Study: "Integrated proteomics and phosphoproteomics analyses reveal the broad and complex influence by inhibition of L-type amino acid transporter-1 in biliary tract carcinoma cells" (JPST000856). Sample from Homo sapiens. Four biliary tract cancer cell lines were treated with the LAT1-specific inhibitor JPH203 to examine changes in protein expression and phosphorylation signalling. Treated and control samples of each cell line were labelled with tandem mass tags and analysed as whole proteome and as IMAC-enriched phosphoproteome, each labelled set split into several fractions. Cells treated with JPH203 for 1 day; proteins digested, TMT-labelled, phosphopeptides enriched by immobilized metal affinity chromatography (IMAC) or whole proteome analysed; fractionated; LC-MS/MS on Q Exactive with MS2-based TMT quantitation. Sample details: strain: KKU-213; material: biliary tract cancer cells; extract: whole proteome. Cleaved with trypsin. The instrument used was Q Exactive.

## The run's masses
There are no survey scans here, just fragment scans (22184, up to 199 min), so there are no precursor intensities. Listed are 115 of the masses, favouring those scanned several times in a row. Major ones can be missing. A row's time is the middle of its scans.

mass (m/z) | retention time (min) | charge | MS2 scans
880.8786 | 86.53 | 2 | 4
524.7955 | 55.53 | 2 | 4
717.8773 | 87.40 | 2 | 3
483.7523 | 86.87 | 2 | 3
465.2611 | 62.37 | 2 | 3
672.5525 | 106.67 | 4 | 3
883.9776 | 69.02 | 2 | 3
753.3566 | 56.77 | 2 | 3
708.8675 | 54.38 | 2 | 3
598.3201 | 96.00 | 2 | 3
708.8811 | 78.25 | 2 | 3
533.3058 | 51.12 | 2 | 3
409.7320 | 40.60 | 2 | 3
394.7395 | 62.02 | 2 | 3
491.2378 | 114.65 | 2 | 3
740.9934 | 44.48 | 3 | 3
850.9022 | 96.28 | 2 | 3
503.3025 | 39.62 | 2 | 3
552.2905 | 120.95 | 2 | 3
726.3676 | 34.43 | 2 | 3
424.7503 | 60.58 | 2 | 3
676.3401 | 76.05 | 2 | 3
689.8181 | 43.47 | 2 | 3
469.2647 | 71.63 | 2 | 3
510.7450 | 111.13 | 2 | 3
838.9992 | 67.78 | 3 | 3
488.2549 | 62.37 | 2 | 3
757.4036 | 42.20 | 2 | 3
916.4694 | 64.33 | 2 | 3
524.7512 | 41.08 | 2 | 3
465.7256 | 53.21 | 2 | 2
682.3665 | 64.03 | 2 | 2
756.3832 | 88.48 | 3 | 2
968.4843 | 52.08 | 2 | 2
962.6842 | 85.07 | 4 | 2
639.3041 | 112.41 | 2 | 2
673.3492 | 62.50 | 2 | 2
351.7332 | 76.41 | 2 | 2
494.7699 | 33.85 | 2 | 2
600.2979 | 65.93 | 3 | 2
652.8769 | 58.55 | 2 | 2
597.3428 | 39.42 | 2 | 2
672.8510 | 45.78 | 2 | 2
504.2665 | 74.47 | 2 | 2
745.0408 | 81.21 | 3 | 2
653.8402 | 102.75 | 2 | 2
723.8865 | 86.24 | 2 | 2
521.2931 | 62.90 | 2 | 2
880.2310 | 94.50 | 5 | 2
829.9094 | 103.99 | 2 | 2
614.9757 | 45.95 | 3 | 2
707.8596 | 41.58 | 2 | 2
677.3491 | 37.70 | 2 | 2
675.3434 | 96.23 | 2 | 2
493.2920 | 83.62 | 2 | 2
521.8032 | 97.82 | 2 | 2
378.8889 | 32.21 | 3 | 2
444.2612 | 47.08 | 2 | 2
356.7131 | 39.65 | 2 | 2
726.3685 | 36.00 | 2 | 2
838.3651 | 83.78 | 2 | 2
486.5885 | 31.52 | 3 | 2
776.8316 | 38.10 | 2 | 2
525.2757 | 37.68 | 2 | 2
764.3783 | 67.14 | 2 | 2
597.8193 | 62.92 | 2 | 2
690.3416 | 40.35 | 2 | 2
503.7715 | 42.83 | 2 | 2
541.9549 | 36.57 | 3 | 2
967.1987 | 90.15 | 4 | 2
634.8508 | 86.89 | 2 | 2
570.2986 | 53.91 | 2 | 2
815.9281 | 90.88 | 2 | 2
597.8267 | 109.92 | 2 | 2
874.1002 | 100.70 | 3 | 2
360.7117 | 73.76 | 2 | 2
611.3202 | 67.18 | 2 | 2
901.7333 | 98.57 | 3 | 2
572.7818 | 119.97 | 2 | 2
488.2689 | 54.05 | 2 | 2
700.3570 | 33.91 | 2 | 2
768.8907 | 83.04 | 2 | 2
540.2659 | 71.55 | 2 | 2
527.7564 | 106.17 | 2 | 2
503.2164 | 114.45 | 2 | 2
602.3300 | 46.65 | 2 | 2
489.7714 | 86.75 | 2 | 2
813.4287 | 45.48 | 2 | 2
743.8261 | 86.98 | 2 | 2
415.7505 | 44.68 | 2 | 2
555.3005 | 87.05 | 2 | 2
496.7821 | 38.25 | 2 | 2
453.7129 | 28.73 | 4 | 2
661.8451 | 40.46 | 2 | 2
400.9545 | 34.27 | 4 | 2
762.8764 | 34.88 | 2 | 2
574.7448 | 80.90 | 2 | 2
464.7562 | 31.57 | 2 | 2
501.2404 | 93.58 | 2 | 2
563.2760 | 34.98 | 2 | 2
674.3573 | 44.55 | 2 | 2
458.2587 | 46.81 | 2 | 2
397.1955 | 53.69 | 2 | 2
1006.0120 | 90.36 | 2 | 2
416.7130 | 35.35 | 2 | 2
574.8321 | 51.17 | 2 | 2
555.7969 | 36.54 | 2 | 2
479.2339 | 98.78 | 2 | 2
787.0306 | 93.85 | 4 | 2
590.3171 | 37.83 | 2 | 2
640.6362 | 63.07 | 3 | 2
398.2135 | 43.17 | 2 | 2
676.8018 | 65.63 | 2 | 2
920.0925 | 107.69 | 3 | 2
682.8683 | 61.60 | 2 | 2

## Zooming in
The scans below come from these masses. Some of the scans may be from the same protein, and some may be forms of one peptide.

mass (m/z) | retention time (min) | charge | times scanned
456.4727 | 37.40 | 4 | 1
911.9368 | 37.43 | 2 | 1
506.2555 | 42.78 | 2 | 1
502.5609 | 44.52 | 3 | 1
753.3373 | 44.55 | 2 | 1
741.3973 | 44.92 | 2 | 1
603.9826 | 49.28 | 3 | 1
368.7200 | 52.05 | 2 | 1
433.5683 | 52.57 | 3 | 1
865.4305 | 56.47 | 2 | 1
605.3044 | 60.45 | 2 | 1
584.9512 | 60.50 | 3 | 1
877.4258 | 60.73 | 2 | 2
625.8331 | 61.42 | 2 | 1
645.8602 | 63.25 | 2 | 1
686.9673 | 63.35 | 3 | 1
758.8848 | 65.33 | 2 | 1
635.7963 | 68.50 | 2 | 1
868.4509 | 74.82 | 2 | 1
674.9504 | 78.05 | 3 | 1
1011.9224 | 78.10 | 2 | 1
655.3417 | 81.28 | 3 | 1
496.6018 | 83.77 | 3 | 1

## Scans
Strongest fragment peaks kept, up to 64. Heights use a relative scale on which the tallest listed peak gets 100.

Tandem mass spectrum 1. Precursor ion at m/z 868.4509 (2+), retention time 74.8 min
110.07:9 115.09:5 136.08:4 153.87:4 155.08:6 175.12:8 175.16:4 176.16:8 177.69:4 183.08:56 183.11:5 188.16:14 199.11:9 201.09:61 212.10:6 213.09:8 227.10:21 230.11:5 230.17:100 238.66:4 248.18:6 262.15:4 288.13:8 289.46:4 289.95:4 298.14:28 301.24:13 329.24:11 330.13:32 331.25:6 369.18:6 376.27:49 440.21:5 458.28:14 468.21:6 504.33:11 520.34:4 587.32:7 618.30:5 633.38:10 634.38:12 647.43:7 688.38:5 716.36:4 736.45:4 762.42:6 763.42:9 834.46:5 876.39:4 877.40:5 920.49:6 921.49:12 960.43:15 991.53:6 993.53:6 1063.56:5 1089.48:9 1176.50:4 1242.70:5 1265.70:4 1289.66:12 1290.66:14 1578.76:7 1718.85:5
Fragment assignments: {"376.27": "y1 +K[TMT6plex]", "647.43": "y4 +SAL", "329.24": "b1 +[TMT6plex]-V", "458.28": "b2 +E", "587.32": "b3 +E", "716.36": "b4 +E", "960.43": "b6 +ED", "1089.48": "b7 +E", "1176.50": "b8 +S", "301.24": "a1", "230.17": "tag ion"}
Peptide candidates:
1. [TMT6plex]-VEEEEDESALK[TMT6plex] | 0.85
Protein: DNA replication licensing factor MCM6 (MCM6, Q14566)

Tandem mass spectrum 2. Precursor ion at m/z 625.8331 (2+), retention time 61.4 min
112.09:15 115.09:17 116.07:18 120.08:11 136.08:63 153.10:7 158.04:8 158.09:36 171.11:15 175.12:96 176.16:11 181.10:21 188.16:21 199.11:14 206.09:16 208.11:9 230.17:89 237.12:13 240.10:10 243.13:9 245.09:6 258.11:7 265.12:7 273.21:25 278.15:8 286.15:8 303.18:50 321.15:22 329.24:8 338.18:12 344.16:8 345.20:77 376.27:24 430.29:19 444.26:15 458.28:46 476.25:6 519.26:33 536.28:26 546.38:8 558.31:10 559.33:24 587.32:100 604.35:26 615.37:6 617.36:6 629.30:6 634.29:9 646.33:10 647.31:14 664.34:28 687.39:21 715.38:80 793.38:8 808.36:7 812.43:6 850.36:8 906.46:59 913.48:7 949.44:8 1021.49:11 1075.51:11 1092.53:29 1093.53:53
Fragment assignments: {"175.12": "y1 +R", "338.18": "y2 +Y", "536.28": "y4 +PT", "664.34": "y5 +Q", "793.38": "y6 +E", "906.46": "y7 +L", "345.20": "b1 +[TMT6plex]-D", "458.28": "b2 +L", "587.32": "b3 +E", "715.38": "b4 +Q", "812.43": "b5 +P", "913.48": "b6 +T", "158.09": "y1-NH3", "321.15": "y2-NH3", "519.26": "y4-NH3", "646.33": "y5-H2O", "647.31": "y5-NH3", "430.29": "a2", "559.33": "a3", "171.11": "int(PT-CO)", "181.10": "int(PT-H2O)", "199.11": "int(PT)", "237.12": "int(TY-CO)", "240.10": "int(EQ-H2O)", "243.13": "int(LE)", "258.11": "int(EQ)", "265.12": "int(TY)", "112.09": "immonium R-NH3", "136.08": "immonium Y", "230.17": "tag ion"}
Peptide candidates:
1. [TMT6plex]-DLEQPTYR | 0.99
Protein: Tight junction protein 1 (TJP1, Q07157)

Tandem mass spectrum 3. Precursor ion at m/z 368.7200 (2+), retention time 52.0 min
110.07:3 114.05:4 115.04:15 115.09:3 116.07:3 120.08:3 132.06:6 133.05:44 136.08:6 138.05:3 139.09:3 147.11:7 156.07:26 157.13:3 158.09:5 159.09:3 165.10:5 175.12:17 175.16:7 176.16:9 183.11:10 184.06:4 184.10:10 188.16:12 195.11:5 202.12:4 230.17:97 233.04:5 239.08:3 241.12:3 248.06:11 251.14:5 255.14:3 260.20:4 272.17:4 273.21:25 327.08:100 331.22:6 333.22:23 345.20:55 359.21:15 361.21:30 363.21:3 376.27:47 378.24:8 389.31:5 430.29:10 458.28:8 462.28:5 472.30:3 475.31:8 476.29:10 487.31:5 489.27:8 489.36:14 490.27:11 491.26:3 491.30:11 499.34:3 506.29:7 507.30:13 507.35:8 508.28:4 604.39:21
Fragment assignments: none made
Peptide candidates: no reliable match

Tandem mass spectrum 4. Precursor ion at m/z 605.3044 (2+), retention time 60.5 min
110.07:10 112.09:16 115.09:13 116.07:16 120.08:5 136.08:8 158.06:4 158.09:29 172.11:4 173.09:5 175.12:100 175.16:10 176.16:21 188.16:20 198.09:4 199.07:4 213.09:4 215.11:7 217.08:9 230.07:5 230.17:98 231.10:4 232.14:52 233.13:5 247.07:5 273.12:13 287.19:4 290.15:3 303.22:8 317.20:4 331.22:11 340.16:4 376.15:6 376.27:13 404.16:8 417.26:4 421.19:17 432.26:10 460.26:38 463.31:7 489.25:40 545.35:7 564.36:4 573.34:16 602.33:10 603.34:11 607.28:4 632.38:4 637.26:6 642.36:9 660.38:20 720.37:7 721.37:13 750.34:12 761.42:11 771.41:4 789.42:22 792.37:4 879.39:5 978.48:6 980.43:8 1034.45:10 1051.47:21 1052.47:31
Fragment assignments: {"175.12": "y1 +R", "290.15": "y2 +N[Deamidated]", "421.19": "y3 +M", "637.26": "y5 +SE", "750.34": "y6 +I", "879.39": "y7 +E", "331.22": "b1 +[TMT6plex]-T", "460.26": "b2 +E", "573.34": "b3 +I", "660.38": "b4 +S", "789.42": "b5 +E", "158.09": "y1-NH3", "273.12": "y2-NH3", "404.16": "y3-NH3", "642.36": "b4-H2O", "771.41": "b5-H2O", "303.22": "a1", "432.26": "a2", "545.35": "a3", "632.38": "a4", "761.42": "a5", "112.09": "immonium R-NH3", "230.17": "tag ion"}
Peptide candidates:
1. [TMT6plex]-TEISEMN[Deamidated]R | 0.99
Protein: Keratin, type II cytoskeletal 8 (KRT8, P05787) (or a close relative)

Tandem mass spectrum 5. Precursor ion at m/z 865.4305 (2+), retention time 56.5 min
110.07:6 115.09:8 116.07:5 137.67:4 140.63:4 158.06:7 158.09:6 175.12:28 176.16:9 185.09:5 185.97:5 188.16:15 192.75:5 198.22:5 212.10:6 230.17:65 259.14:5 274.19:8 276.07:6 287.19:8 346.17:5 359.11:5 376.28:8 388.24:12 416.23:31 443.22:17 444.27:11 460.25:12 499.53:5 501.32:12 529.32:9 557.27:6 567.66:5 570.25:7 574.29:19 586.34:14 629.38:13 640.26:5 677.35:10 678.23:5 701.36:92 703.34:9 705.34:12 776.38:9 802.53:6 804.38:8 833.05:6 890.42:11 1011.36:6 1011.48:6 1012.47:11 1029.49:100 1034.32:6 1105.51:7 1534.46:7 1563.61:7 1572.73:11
Fragment assignments: {"175.12": "y1 +R", "460.25": "y4 +PST", "574.29": "y5 +N", "703.34": "y6 +E", "804.38": "y7 +T", "1029.49": "y9 +PQ", "287.19": "b1 +[TMT6plex]-G", "416.23": "b2 +E", "529.32": "b3 +I", "586.34": "b4 +G", "701.36": "b5 +D", "158.09": "y1-NH3", "259.14": "y2-NH3", "346.17": "y3-NH3", "443.22": "y4-NH3", "557.27": "y5-NH3", "1011.48": "y9-H2O", "1012.47": "y9-NH3", "388.24": "a2", "501.32": "a3", "185.09": "int(PS)", "212.10": "int(NP)", "570.25": "int(PQTEN)", "230.17": "tag ion"}
Peptide candidates:
1. [TMT6plex]-GEIGDPQTENPSTR | 0.99
Protein: Rho GTPase-activating protein 21 (ARHGAP21, Q5T5U3)

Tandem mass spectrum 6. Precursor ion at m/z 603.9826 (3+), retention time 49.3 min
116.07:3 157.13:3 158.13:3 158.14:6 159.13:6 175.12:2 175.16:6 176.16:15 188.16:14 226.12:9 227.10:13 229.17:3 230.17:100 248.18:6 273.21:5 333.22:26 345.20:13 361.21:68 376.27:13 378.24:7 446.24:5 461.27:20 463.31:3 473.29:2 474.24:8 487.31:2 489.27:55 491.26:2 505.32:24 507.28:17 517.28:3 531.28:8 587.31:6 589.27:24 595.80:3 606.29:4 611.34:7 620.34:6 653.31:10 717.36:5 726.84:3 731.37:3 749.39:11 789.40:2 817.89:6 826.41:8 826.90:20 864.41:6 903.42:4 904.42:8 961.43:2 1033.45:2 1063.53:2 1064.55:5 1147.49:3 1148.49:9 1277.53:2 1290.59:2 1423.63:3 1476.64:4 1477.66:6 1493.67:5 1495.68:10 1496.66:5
Fragment assignments: {"376.27": "y1 +K[TMT6plex]", "505.32": "y2 +E", "620.34": "y3 +D", "749.39": "y4 +E", "864.41": "y5 +D", "611.34": "y6^2+ +K[TMT6plex]", "345.20": "b1 +[TMT6plex]-D", "474.24": "b2 +E", "589.27": "b3 +D", "531.28": "b5^2+ +K[TMT6plex]D", "595.80": "b6^2+ +E", "653.31": "b7^2+ +D", "487.31": "y2-H2O", "731.37": "y4-H2O", "446.24": "a2", "717.36": "int(EDK[TMT6plex]D)", "230.17": "tag ion"}
Peptide candidates:
1. [TMT6plex]-DEDK[TMT6plex]DEDEK[TMT6plex] | 0.99
Protein: Ubiquitin-protein ligase E3A (UBE3A, Q05086)

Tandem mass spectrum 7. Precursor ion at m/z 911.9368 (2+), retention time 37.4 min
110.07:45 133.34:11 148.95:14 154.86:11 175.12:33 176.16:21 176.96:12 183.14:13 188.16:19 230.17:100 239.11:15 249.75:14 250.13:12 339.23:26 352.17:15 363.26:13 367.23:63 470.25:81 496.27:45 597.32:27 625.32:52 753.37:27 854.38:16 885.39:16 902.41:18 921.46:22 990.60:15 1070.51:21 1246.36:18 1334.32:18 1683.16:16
Fragment assignments: {"175.12": "y1 +R", "470.25": "y4 +THG", "902.41": "y8", "1070.51": "y10 +PA", "367.23": "b1 +[TMT6plex]-H", "496.27": "b2 +E", "625.32": "b3 +E", "753.37": "b4 +Q", "921.46": "b6 +PA", "352.17": "y3-NH3", "885.39": "y8-NH3", "339.23": "a1", "597.32": "a3", "239.11": "int(TH)", "110.07": "immonium H", "230.17": "tag ion"}
Peptide candidates:
1. [TMT6plex]-HEEQPAPGYDTHGR | 0.99
Protein: Tight junction protein 1 (TJP1, Q07157)

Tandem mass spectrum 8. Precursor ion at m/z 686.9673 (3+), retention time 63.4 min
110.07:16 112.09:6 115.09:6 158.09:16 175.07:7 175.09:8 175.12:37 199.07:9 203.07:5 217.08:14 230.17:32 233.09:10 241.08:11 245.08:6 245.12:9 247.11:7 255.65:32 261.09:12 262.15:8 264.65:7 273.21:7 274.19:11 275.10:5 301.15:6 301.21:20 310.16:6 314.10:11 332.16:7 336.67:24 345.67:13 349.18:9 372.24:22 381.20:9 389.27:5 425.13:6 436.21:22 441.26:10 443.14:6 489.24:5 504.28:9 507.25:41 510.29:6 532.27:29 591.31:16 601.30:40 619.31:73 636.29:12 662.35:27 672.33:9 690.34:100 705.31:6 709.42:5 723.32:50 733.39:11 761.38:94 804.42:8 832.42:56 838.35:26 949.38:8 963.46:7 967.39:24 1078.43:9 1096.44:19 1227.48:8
Fragment assignments: {"175.12": "y1 +R", "262.15": "y2 +S", "349.18": "y3 +S", "436.21": "y4 +S", "507.25": "y5 +A", "636.29": "y6 +E", "723.32": "y7 +S", "838.35": "y8 +D", "967.39": "y9 +E", "1096.44": "y10 +E", "1227.48": "y11 +M", "301.21": "b1 +[TMT6plex]-A", "372.24": "b2 +A", "532.27": "b3 +C[Carbamidomethyl]", "619.31": "b4 +S", "690.34": "b5 +A", "761.38": "b6 +A", "832.42": "b7 +A", "963.46": "b8 +M", "158.09": "y1-NH3", "245.12": "y2-NH3", "332.16": "y3-NH3", "489.24": "y5-H2O", "705.31": "y7-H2O", "949.38": "y9-H2O", "1078.43": "y10-H2O", "601.30": "b4-H2O", "672.33": "b5-H2O", "273.21": "a1", "504.28": "a3", "591.31": "a4", "662.35": "a5", "733.39": "a6", "804.42": "a7", "175.07": "int(SS)", "199.07": "int(SE-H2O)", "203.07": "int(DS)", "217.08": "int(SE)", "233.09": "int(ME-CO)", "245.08": "int(ED)", "261.09": "int(ME)", "301.15": "int(SAAA)", "112.09": "immonium R-NH3", "230.17": "tag ion"}
Peptide candidates:
1. [TMT6plex]-AAC[Carbamidomethyl]SAAAMEEDSEASSSR | 0.99
Protein: Ubiquitin-protein ligase E3A (UBE3A, Q05086)

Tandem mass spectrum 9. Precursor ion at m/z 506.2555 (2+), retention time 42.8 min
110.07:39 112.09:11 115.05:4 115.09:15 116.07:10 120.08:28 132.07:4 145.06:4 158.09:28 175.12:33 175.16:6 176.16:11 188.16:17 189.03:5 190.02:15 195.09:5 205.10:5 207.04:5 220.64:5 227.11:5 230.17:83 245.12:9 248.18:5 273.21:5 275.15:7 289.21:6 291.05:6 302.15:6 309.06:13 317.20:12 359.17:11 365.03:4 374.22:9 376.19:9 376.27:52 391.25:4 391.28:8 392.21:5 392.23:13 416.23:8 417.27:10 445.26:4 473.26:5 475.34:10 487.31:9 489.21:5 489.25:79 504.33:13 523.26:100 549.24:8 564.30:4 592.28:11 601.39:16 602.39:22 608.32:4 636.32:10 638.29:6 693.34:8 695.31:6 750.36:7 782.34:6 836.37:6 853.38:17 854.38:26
Fragment assignments: {"175.12": "y1 +R", "376.19": "y3 +NS", "523.26": "y4 +F", "489.25": "b3 +[TMT6plex]-DGS", "636.32": "b4 +F", "750.36": "b5 +N", "158.09": "y1-NH3", "245.12": "y2-NH3", "359.17": "y3-NH3", "592.28": "y5-H2O", "317.20": "a1", "374.22": "a2", "608.32": "a4", "112.09": "immonium R-NH3", "120.08": "immonium F", "230.17": "tag ion"}
Peptide candidates:
1. [TMT6plex]-DGSFNSR | 0.85
Protein: Schlafen family member 13 (SLFN13, Q68D06)

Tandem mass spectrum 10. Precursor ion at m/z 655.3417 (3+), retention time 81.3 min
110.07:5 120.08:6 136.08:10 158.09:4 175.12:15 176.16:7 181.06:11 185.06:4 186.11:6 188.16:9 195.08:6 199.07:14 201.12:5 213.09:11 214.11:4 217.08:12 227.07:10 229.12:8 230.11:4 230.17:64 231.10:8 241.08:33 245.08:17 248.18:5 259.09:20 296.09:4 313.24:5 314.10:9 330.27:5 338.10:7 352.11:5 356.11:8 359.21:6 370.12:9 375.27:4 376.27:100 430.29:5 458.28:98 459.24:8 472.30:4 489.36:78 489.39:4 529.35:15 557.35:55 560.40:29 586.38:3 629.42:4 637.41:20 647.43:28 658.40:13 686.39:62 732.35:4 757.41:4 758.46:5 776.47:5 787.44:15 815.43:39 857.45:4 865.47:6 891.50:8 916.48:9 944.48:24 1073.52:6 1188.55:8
Against scan 1, the neutral mass is about 228.12 Da heavier. The peaks in common include scan 1's y1 and y4. Shifted by that mass: scan 1's b1 to 557.35 (b2 here), b2 to 686.39 (b3 here), b3 to 815.43 (b4 here), b4 to 944.48 (b5 here), b6 to 1188.55 (b7 here).
Fragment assignments: {"376.27": "y1 +K[TMT6plex]", "489.36": "y2 +L", "560.40": "y3 +A", "647.43": "y4 +S", "776.47": "y5 +E", "891.50": "y6 +D", "458.28": "b1 +[TMT6plex]-K[Succinyl]", "557.35": "b2 +V", "686.39": "b3 +E", "815.43": "b4 +E", "944.48": "b5 +E", "1073.52": "b6 +E", "1188.55": "b7 +D", "629.42": "y4-H2O", "758.46": "y5-H2O", "430.29": "a1", "529.35": "a2", "658.40": "a3", "787.44": "a4", "916.48": "a5", "199.07": "int(ES-H2O)", "201.12": "int(VE-CO)", "217.08": "int(ES)", "227.07": "int(ED-H2O)", "229.12": "int(VE)", "231.10": "int(EE-CO)", "241.08": "int(EE-H2O)", "245.08": "int(ED)", "259.09": "int(EE)", "230.17": "tag ion"}
Peptide candidates:
1. [TMT6plex]-K[Succinyl]VEEEEDESALK[TMT6plex] | 0.90
Protein: DNA replication licensing factor MCM6 (MCM6, Q14566)

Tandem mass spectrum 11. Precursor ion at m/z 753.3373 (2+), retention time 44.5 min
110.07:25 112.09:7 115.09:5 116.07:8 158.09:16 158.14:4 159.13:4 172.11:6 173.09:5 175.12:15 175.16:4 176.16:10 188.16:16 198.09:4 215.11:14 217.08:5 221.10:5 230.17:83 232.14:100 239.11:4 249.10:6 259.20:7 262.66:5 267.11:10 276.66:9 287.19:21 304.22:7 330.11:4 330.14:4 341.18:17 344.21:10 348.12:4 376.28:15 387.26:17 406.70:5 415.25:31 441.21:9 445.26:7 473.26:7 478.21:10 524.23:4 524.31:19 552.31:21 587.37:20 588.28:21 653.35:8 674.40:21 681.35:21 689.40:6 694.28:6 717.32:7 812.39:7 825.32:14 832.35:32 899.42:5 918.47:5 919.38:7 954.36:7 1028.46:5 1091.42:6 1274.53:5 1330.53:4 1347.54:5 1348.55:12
Fragment assignments: {"175.12": "y1 +R", "232.14": "y2 +G", "478.21": "y4 +MD", "694.28": "y6 +SE", "825.32": "y7 +M", "954.36": "y8 +E", "1091.42": "y9 +H", "287.19": "b1 +[TMT6plex]-G", "415.25": "b2 +Q", "552.31": "b3 +H", "681.35": "b4 +E", "812.39": "b5 +M", "406.70": "b5^2+", "899.42": "b6 +S", "1028.46": "b7 +E", "1274.53": "b9 +MD", "158.09": "y1-NH3", "215.11": "y2-NH3", "330.14": "y3-NH3", "441.21": "b6-H2O^2+", "259.20": "a1", "387.26": "a2", "524.31": "a3", "653.35": "a4", "217.08": "int(SE)", "239.11": "int(HE-CO)", "249.10": "int(HE-H2O)", "267.11": "int(HE)", "330.11": "int(EMS-H2O)", "348.12": "int(EMS)", "110.07": "immonium H", "112.09": "immonium R-NH3", "230.17": "tag ion"}
Peptide candidates:
1. [TMT6plex]-GQHEMSEMDGR | 0.99
Protein: Desmoglein-2 (DSG2, Q14126)

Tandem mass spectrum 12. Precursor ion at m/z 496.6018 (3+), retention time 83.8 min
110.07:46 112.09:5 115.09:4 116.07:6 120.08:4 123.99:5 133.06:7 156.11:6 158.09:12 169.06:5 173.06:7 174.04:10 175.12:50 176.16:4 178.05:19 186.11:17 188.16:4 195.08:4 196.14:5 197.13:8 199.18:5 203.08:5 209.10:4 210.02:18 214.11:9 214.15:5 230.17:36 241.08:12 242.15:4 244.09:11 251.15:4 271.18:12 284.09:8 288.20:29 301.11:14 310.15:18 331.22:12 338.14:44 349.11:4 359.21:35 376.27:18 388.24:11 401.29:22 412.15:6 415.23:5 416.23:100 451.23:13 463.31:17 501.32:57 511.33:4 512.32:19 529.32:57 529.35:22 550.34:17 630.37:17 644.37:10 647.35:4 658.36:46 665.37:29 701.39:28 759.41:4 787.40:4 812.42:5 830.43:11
Fragment assignments: {"175.12": "y1 +R", "288.20": "y2 +L", "401.29": "y3 +I", "529.35": "y4 +Q", "644.37": "y5 +D", "701.39": "y6 +G", "830.43": "y7 +E", "359.21": "b1 +[TMT6plex]-E", "416.23": "b2 +G", "529.32": "b3 +L", "658.36": "b4 +E", "787.40": "b5 +E", "158.09": "y1-NH3", "271.18": "y2-NH3", "511.33": "y4-H2O", "512.32": "y4-NH3", "812.42": "y7-H2O", "331.22": "a1", "388.24": "a2", "501.32": "a3", "630.37": "a4", "759.41": "a5", "173.06": "int(GD)", "214.15": "int(QI-CO)", "242.15": "int(QI)", "244.09": "int(DQ)", "301.11": "int(GDQ)", "112.09": "immonium R-NH3", "230.17": "tag ion"}
Peptide candidates:
1. [TMT6plex]-EGLEEGDQILR | 0.99
Protein: Tight junction protein 1 (TJP1, Q07157)

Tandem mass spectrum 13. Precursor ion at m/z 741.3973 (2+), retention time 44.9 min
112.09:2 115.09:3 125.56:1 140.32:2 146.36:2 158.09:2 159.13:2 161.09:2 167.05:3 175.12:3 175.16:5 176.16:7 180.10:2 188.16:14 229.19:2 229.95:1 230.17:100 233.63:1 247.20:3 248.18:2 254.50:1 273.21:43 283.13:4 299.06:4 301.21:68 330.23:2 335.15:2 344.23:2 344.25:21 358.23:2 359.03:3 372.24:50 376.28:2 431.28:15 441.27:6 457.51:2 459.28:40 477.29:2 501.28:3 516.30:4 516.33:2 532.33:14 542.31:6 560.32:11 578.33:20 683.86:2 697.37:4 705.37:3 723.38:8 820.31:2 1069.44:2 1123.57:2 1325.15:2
Fragment assignments: none made
Peptide candidates: unknown

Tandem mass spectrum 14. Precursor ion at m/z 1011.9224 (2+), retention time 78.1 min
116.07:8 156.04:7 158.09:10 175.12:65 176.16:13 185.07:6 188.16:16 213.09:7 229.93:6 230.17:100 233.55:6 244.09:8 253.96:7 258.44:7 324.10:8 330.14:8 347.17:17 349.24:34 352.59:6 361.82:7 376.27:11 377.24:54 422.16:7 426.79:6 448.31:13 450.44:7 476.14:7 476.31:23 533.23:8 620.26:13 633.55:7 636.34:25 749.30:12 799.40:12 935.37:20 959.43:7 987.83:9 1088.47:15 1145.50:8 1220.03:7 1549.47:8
Fragment assignments: {"175.12": "y1 +R", "347.17": "y3 +GD", "533.23": "y5 +GE", "620.26": "y6 +S", "749.30": "y7 +E", "935.37": "y9 +GE", "377.24": "b1 +[TMT6plex]-F", "476.31": "b2 +V", "636.34": "b3 +C[Carbamidomethyl]", "799.40": "b4 +Y", "959.43": "b5 +C[Carbamidomethyl]", "1088.47": "b6 +E", "1145.50": "b7 +G", "158.09": "y1-NH3", "330.14": "y3-NH3", "349.24": "a1", "448.31": "a2", "244.09": "int(GEG)", "324.10": "int(C[Carbamidomethyl]Y)", "476.14": "int(C[Carbamidomethyl]EGE)", "230.17": "tag ion"}
Peptide candidates:
1. [TMT6plex]-FVC[Carbamidomethyl]YC[Carbamidomethyl]EGEESGEGDR | 0.99
Protein: Protein PAXX (PAXX, Q9BUH6)

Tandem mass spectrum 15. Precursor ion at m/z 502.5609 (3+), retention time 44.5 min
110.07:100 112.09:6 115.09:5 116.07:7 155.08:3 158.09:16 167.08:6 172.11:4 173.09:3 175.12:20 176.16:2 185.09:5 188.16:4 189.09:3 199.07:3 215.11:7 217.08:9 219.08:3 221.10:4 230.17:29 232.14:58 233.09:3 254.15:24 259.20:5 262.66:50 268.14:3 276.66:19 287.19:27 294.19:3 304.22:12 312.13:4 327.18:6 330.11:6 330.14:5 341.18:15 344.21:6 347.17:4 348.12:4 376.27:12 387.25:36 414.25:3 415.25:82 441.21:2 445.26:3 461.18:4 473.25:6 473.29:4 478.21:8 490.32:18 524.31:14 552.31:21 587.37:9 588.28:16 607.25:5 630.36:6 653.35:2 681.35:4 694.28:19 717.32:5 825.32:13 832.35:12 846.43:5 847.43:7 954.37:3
Same neutral mass as scan 11, at another charge and at about the same time. Recurring here: scan 11's b3, b4, y1, y2, y4, y6, y7 and y8.
Fragment assignments: {"175.12": "y1 +R", "232.14": "y2 +G", "347.17": "y3 +D", "478.21": "y4 +M", "607.25": "y5 +E", "694.28": "y6 +S", "825.32": "y7 +M", "954.37": "y8 +E", "287.19": "b1 +[TMT6plex]-G", "415.25": "b2 +Q", "552.31": "b3 +H", "276.66": "b3^2+", "681.35": "b4 +E", "341.18": "b4^2+", "158.09": "y1-NH3", "215.11": "y2-NH3", "330.14": "y3-NH3", "461.18": "y4-NH3", "268.14": "b3-NH3^2+", "441.21": "b6-H2O^2+", "259.20": "a1", "387.25": "a2", "524.31": "a3", "653.35": "a4", "189.09": "int(SE-CO)", "199.07": "int(SE-H2O)", "217.08": "int(SE)", "219.08": "int(MS)", "330.11": "int(EMS-H2O)", "348.12": "int(EMS)", "110.07": "immonium H", "112.09": "immonium R-NH3", "230.17": "tag ion"}
Peptide candidates:
1. [TMT6plex]-GQHEMSEMDGR | 0.99
Protein: Desmoglein-2 (DSG2, Q14126)
Probable second peptide in the scan: [TMT6plex]-NEDEDSPNK[TMT6plex], 3+, precursor 502.59. Ions: y1 376.27, b2 473.25, y2 490.32, y3 587.37, b3 588.28, b4 717.32, b5 832.35

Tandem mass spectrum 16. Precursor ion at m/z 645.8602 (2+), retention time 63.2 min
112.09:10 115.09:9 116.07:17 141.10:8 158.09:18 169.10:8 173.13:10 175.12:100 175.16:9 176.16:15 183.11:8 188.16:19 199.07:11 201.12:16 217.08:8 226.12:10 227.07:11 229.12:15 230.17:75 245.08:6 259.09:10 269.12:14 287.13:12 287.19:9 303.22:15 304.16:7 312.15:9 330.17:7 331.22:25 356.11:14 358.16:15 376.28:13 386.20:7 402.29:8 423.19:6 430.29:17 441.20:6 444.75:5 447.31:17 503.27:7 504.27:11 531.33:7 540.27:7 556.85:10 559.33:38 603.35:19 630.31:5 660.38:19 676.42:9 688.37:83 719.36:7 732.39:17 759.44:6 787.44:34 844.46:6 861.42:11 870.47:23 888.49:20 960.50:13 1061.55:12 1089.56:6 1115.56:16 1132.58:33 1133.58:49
Fragment assignments: {"175.12": "y1 +R", "304.16": "y2 +E", "504.27": "y4 +TV", "603.35": "y5 +V", "732.39": "y6 +E", "861.42": "y7 +E", "960.50": "y8 +V", "331.22": "b1 +[TMT6plex]-T", "430.29": "b2 +V", "559.33": "b3 +E", "688.37": "b4 +E", "787.44": "b5 +V", "888.49": "b6 +T", "158.09": "y1-NH3", "287.13": "y2-NH3", "386.20": "y3-NH3", "870.47": "b6-H2O", "303.22": "a1", "402.29": "a2", "531.33": "a3", "660.38": "a4", "759.44": "a5", "173.13": "int(VT-CO)", "183.11": "int(VT-H2O)", "201.12": "int(VT)", "229.12": "int(VE)", "259.09": "int(EE)", "312.15": "int(EVT-H2O)", "330.17": "int(EVT)", "358.16": "int(VEE)", "112.09": "immonium R-NH3", "230.17": "tag ion"}
Peptide candidates:
1. [TMT6plex]-TVEEVTVER | 0.99
Protein: Tight junction protein 1 (TJP1, Q07157)

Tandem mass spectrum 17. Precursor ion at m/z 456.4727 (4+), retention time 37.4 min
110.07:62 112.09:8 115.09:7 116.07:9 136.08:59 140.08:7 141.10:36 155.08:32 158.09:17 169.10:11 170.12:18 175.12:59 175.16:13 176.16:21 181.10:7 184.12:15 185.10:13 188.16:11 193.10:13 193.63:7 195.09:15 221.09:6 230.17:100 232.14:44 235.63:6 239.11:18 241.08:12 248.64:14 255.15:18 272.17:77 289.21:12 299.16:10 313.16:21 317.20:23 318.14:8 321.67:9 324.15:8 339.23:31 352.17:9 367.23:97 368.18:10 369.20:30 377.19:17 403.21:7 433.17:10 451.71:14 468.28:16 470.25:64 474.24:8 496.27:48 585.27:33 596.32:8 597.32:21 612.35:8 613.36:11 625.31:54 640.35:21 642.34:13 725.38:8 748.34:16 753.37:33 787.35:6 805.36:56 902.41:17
Same neutral mass as scan 7, in a different charge state and at about the same time. The peaks in common include that scan's b1, b2, b3, b4, y1, y4 and y8.
Fragment assignments: {"175.12": "y1 +R", "232.14": "y2 +G", "369.20": "y3 +H", "185.10": "y3^2+", "470.25": "y4 +T", "235.63": "y4^2+", "585.27": "y5 +D", "748.34": "y6 +Y", "805.36": "y7 +G", "902.41": "y8 +P", "451.71": "y8^2+", "367.23": "b1 +[TMT6plex]-H", "184.12": "b1^2+", "496.27": "b2 +E", "248.64": "b2^2+", "625.31": "b3 +E", "313.16": "b3^2+", "753.37": "b4 +Q", "377.19": "b4^2+", "158.09": "y1-NH3", "352.17": "y3-NH3", "787.35": "y7-H2O", "368.18": "b4-H2O^2+", "339.23": "a1", "468.28": "a2", "597.32": "a3", "725.38": "a4", "141.10": "int(PA-CO)", "155.08": "int(PG)", "169.10": "int(PA)", "193.10": "int(GY-CO)", "195.09": "int(HG)", "221.09": "int(GY)", "239.11": "int(TH)", "318.14": "int(PGY)", "433.17": "int(PGYD)", "110.07": "immonium H", "112.09": "immonium R-NH3", "136.08": "immonium Y", "230.17": "tag ion"}
Peptide candidates:
1. [TMT6plex]-HEEQPAPGYDTHGR | 0.99
Protein: Tight junction protein 1 (TJP1, Q07157)

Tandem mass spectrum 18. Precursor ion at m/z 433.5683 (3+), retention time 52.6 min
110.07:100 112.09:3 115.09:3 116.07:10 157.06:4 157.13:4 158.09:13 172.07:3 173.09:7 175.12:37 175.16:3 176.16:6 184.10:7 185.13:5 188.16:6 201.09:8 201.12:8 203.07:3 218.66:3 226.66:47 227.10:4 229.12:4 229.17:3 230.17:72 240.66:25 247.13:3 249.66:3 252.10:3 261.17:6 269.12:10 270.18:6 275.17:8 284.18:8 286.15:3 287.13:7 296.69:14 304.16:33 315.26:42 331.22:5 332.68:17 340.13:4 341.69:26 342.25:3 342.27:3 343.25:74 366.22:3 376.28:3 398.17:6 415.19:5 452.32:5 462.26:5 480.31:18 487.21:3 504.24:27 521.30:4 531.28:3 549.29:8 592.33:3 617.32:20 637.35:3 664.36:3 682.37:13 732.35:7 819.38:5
Fragment assignments: {"175.12": "y1 +R", "304.16": "y2 +E", "504.24": "y4 +AE", "617.32": "y5 +L", "732.35": "y6 +D", "819.38": "y7 +S", "343.25": "b1 +[TMT6plex]-I", "480.31": "b2 +H", "240.66": "b2^2+", "284.18": "b3^2+ +S", "682.37": "b4 +D", "341.69": "b4^2+", "158.09": "y1-NH3", "286.15": "y2-H2O", "287.13": "y2-NH3", "415.19": "y3-H2O", "487.21": "y4-NH3", "275.17": "b3-H2O^2+", "664.36": "b4-H2O", "332.68": "b4-H2O^2+", "315.26": "a1", "452.32": "a2", "157.13": "int(LA-CO)", "173.09": "int(AE-CO)", "185.13": "int(LA)", "201.09": "int(AE)", "201.12": "int(DL-CO)", "203.07": "int(SD)", "229.12": "int(DL)", "340.13": "int(HSD)", "110.07": "immonium H", "112.09": "immonium R-NH3", "230.17": "tag ion"}
Peptide candidates:
1. [TMT6plex]-IHSDLAEER | 0.99
Protein: Desmoglein-2 (DSG2, Q14126)

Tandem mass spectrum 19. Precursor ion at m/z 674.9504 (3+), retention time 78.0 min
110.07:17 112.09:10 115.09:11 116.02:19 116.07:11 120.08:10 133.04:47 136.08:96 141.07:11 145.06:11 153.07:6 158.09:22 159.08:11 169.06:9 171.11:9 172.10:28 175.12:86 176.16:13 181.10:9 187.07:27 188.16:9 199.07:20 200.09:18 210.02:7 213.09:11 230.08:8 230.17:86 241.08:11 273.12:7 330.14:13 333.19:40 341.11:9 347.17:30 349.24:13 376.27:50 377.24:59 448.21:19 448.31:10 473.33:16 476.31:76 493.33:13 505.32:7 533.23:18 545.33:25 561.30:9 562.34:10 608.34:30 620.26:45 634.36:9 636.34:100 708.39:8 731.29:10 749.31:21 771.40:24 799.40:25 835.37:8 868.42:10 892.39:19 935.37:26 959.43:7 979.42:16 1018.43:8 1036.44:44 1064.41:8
The same neutral mass as scan 14, in a different charge state and at about the same time. Recurring here: that scan's b4, b5, y1, y3, y5, y6, y7 and y9.
Fragment assignments: {"175.12": "y1 +R", "347.17": "y3 +GD", "533.23": "y5 +GE", "620.26": "y6 +S", "749.31": "y7 +E", "935.37": "y9 +GE", "1064.41": "y10 +E", "377.24": "b1 +[TMT6plex]-F", "476.31": "b2 +V", "636.34": "b3 +C[Carbamidomethyl]", "799.40": "b4 +Y", "959.43": "b5 +C[Carbamidomethyl]", "158.09": "y1-NH3", "273.12": "y2-NH3", "330.14": "y3-NH3", "731.29": "y7-H2O", "349.24": "a1", "448.31": "a2", "608.34": "a3", "771.40": "a4", "145.06": "int(SG)", "159.08": "int(EG-CO)", "169.06": "int(EG-H2O)", "187.07": "int(EG)", "112.09": "immonium R-NH3", "120.08": "immonium F", "133.04": "immonium C(cam)", "136.08": "immonium Y", "230.17": "tag ion"}
Peptide candidates:
1. [TMT6plex]-FVC[Carbamidomethyl]YC[Carbamidomethyl]EGEESGEGDR | 0.99
Protein: Protein PAXX (PAXX, Q9BUH6)

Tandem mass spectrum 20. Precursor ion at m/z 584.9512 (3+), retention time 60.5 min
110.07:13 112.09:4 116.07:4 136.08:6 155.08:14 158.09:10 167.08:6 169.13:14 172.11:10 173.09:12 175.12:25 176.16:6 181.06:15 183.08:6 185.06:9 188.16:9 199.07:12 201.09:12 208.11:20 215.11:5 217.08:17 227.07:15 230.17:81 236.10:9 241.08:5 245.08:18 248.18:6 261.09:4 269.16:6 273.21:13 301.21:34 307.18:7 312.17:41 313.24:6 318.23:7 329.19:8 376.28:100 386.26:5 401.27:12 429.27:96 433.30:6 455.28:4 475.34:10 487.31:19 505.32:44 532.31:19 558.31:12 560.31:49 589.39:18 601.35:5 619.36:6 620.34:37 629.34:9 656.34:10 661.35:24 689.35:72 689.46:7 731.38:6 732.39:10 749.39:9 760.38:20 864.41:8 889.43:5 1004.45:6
Fragment assignments: {"376.28": "y1 +K[TMT6plex]", "505.32": "y2 +E", "620.34": "y3 +D", "749.39": "y4 +E", "864.41": "y5 +D", "301.21": "b1 +[TMT6plex]-A", "429.27": "b2 +Q", "560.31": "b3 +M", "689.35": "b4 +E", "760.38": "b5 +A", "889.43": "b6 +E", "1004.45": "b7 +D", "487.31": "y2-H2O", "731.38": "y4-H2O", "273.21": "a1", "401.27": "a2", "532.31": "a3", "661.35": "a4", "732.39": "a5", "173.09": "int(EA-CO)", "183.08": "int(EA-H2O)", "201.09": "int(EA)", "217.08": "int(ED-CO)", "227.07": "int(ED-H2O)", "245.08": "int(ED)", "261.09": "int(ME)", "230.17": "tag ion"}
Peptide candidates:
1. [TMT6plex]-AQMEAEDEDEK[TMT6plex] | 0.99
Protein: RUN and FYVE domain-containing protein 2 (RUFY2, Q8WXA3)

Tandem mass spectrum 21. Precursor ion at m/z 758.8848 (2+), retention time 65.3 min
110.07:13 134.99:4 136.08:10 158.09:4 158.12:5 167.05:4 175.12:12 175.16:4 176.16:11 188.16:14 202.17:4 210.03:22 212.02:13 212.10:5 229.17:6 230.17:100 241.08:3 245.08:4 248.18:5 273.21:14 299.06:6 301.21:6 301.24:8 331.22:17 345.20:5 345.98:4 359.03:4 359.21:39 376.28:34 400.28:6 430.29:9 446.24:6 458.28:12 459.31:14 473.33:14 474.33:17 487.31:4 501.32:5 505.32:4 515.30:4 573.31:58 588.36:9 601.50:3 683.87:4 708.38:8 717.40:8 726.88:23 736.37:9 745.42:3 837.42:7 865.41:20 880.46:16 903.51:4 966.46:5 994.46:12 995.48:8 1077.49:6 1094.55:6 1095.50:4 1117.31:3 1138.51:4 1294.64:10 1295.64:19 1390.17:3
Fragment assignments: {"376.28": "y1 +K[TMT6plex]", "359.21": "b1 +[TMT6plex]-E", "458.28": "b2 +V", "573.31": "b3 +D", "736.37": "b4 +Y", "865.41": "b5 +E", "994.46": "b6 +E", "459.31": "y2-CH4SO", "588.36": "y3-CH4SO", "717.40": "y4-CH4SO", "880.46": "y5-CH4SO", "995.48": "y6-CH4SO", "1077.49": "b7-CH4SO", "331.22": "a1", "430.29": "a2", "708.38": "a4", "837.42": "a5", "966.46": "a6", "726.88": "parent-CH4SO^2+", "136.08": "immonium Y", "230.17": "tag ion"}
Peptide candidates:
1. [TMT6plex]-EVDYEEM[Oxidation]K[TMT6plex] | 0.99
Protein: Desmoglein-2 (DSG2, Q14126)

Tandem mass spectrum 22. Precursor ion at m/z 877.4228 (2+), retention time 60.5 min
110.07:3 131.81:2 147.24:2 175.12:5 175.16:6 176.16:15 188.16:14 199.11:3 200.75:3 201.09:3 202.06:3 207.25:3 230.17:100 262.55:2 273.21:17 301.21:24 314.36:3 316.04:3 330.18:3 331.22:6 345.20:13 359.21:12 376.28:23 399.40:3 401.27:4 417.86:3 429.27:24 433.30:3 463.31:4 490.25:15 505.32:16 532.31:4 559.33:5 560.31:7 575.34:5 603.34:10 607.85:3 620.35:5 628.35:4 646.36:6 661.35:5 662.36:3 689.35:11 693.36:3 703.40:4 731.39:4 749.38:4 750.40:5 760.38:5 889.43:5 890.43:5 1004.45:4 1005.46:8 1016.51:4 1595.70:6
Fragment assignments: {"376.28": "y1 +K[TMT6plex]", "505.32": "y2 +E", "620.35": "y3 +D", "749.38": "y4 +E", "301.21": "b1 +[TMT6plex]-A", "429.27": "b2 +Q", "560.31": "b3 +M", "689.35": "b4 +E", "760.38": "b5 +A", "889.43": "b6 +E", "1004.45": "b7 +D", "273.21": "a1", "401.27": "a2", "532.31": "a3", "661.35": "a4", "230.17": "tag ion", "890.43": "b6 isotope"}
Peptide candidates:
1. [TMT6plex]-AQMEAEDEDEK[TMT6plex] as its M+1 isotope | 0.99
Protein: RUN and FYVE domain-containing protein 2 (RUFY2, Q8WXA3)

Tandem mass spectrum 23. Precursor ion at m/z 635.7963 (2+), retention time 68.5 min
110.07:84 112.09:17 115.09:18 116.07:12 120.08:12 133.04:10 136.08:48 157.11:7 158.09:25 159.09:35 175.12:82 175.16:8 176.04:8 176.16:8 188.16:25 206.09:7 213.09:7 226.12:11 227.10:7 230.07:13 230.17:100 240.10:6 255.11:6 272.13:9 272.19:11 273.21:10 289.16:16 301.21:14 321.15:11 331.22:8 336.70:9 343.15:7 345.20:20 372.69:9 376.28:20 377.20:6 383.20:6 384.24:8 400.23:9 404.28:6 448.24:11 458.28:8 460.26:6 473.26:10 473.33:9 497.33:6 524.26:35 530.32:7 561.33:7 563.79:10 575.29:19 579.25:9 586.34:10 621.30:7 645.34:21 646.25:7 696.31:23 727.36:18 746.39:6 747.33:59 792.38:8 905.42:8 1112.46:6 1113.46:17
Fragment assignments: {"175.12": "y1 +R", "524.26": "y3 +WY", "696.31": "y5 +GD", "331.22": "b1 +[TMT6plex]-T", "460.26": "b2 +E", "575.29": "b3 +D", "747.33": "b5 +GD", "157.11": "y1-H2O", "158.09": "y1-NH3", "321.15": "y2-NH3", "112.09": "immonium R-NH3", "136.08": "immonium Y", "159.09": "immonium W", "230.17": "tag ion"}
Peptide candidates:
1. [TMT6plex]-TEDGDWYR | 0.45
Protein: Schlafen family member 13 (SLFN13, Q68D06), if the peptide is right

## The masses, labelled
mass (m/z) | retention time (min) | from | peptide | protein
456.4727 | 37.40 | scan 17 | [TMT6plex]-HEEQPAPGYDTHGR | TJP1
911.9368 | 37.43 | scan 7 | [TMT6plex]-HEEQPAPGYDTHGR | TJP1
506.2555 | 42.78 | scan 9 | [TMT6plex]-DGSFNSR | SLFN13
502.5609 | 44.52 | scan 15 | [TMT6plex]-GQHEMSEMDGR | DSG2
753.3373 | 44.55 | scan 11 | [TMT6plex]-GQHEMSEMDGR | DSG2
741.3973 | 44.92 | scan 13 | no label | -
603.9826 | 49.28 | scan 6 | [TMT6plex]-DEDK[TMT6plex]DEDEK[TMT6plex] | UBE3A
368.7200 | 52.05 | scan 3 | no label | -
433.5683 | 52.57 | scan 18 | [TMT6plex]-IHSDLAEER | DSG2
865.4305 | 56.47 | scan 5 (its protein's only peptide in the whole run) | [TMT6plex]-GEIGDPQTENPSTR | ARHGAP21 (rests on one peptide)
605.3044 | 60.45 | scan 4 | [TMT6plex]-TEISEMN[Deamidated]R | KRT8 (or a close relative)
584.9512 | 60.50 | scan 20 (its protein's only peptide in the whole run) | [TMT6plex]-AQMEAEDEDEK[TMT6plex] | RUFY2 (rests on one peptide)
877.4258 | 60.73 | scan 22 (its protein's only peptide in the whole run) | [TMT6plex]-AQMEAEDEDEK[TMT6plex] as its M+1 isotope | RUFY2 (rests on one peptide)
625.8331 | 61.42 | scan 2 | [TMT6plex]-DLEQPTYR | TJP1
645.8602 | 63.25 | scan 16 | [TMT6plex]-TVEEVTVER | TJP1
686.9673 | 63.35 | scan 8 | [TMT6plex]-AAC[Carbamidomethyl]SAAAMEEDSEASSSR | UBE3A
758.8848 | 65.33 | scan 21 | [TMT6plex]-EVDYEEM[Oxidation]K[TMT6plex] | DSG2
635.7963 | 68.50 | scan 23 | [TMT6plex]-TEDGDWYR (only a guess) | SLFN13, if the peptide is right
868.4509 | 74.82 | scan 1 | [TMT6plex]-VEEEEDESALK[TMT6plex] | MCM6
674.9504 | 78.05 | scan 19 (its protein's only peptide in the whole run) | [TMT6plex]-FVC[Carbamidomethyl]YC[Carbamidomethyl]EGEESGEGDR | PAXX (rests on one peptide)
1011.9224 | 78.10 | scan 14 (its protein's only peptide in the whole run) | [TMT6plex]-FVC[Carbamidomethyl]YC[Carbamidomethyl]EGEESGEGDR | PAXX (rests on one peptide)
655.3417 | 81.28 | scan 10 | [TMT6plex]-K[Succinyl]VEEEEDESALK[TMT6plex] | MCM6
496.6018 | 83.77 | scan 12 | [TMT6plex]-EGLEEGDQILR | TJP1

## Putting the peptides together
- Scans 1 and 10: 2 peptides of DNA replication licensing factor MCM6 (MCM6, Q14566). These scans cover residues 733-744 of its 821 residues.
- Scans 2, 7, 12, 16 and 17: 4 peptides of Tight junction protein 1 (TJP1, Q07157). These scans cover residues 366-374, 459-469, 1053-1060 and 1157-1170 of its 1748 residues.
- Scans 6 and 8: 2 peptides of Ubiquitin-protein ligase E3A (UBE3A, Q05086). These scans cover residues 185-193 and 196-213 of its 875 residues.
- Scans 11, 15, 18 and 21: 3 peptides of Desmoglein-2 (DSG2, Q14126). These scans cover residues 73-81, 339-346 and 707-717 of its 1118 residues.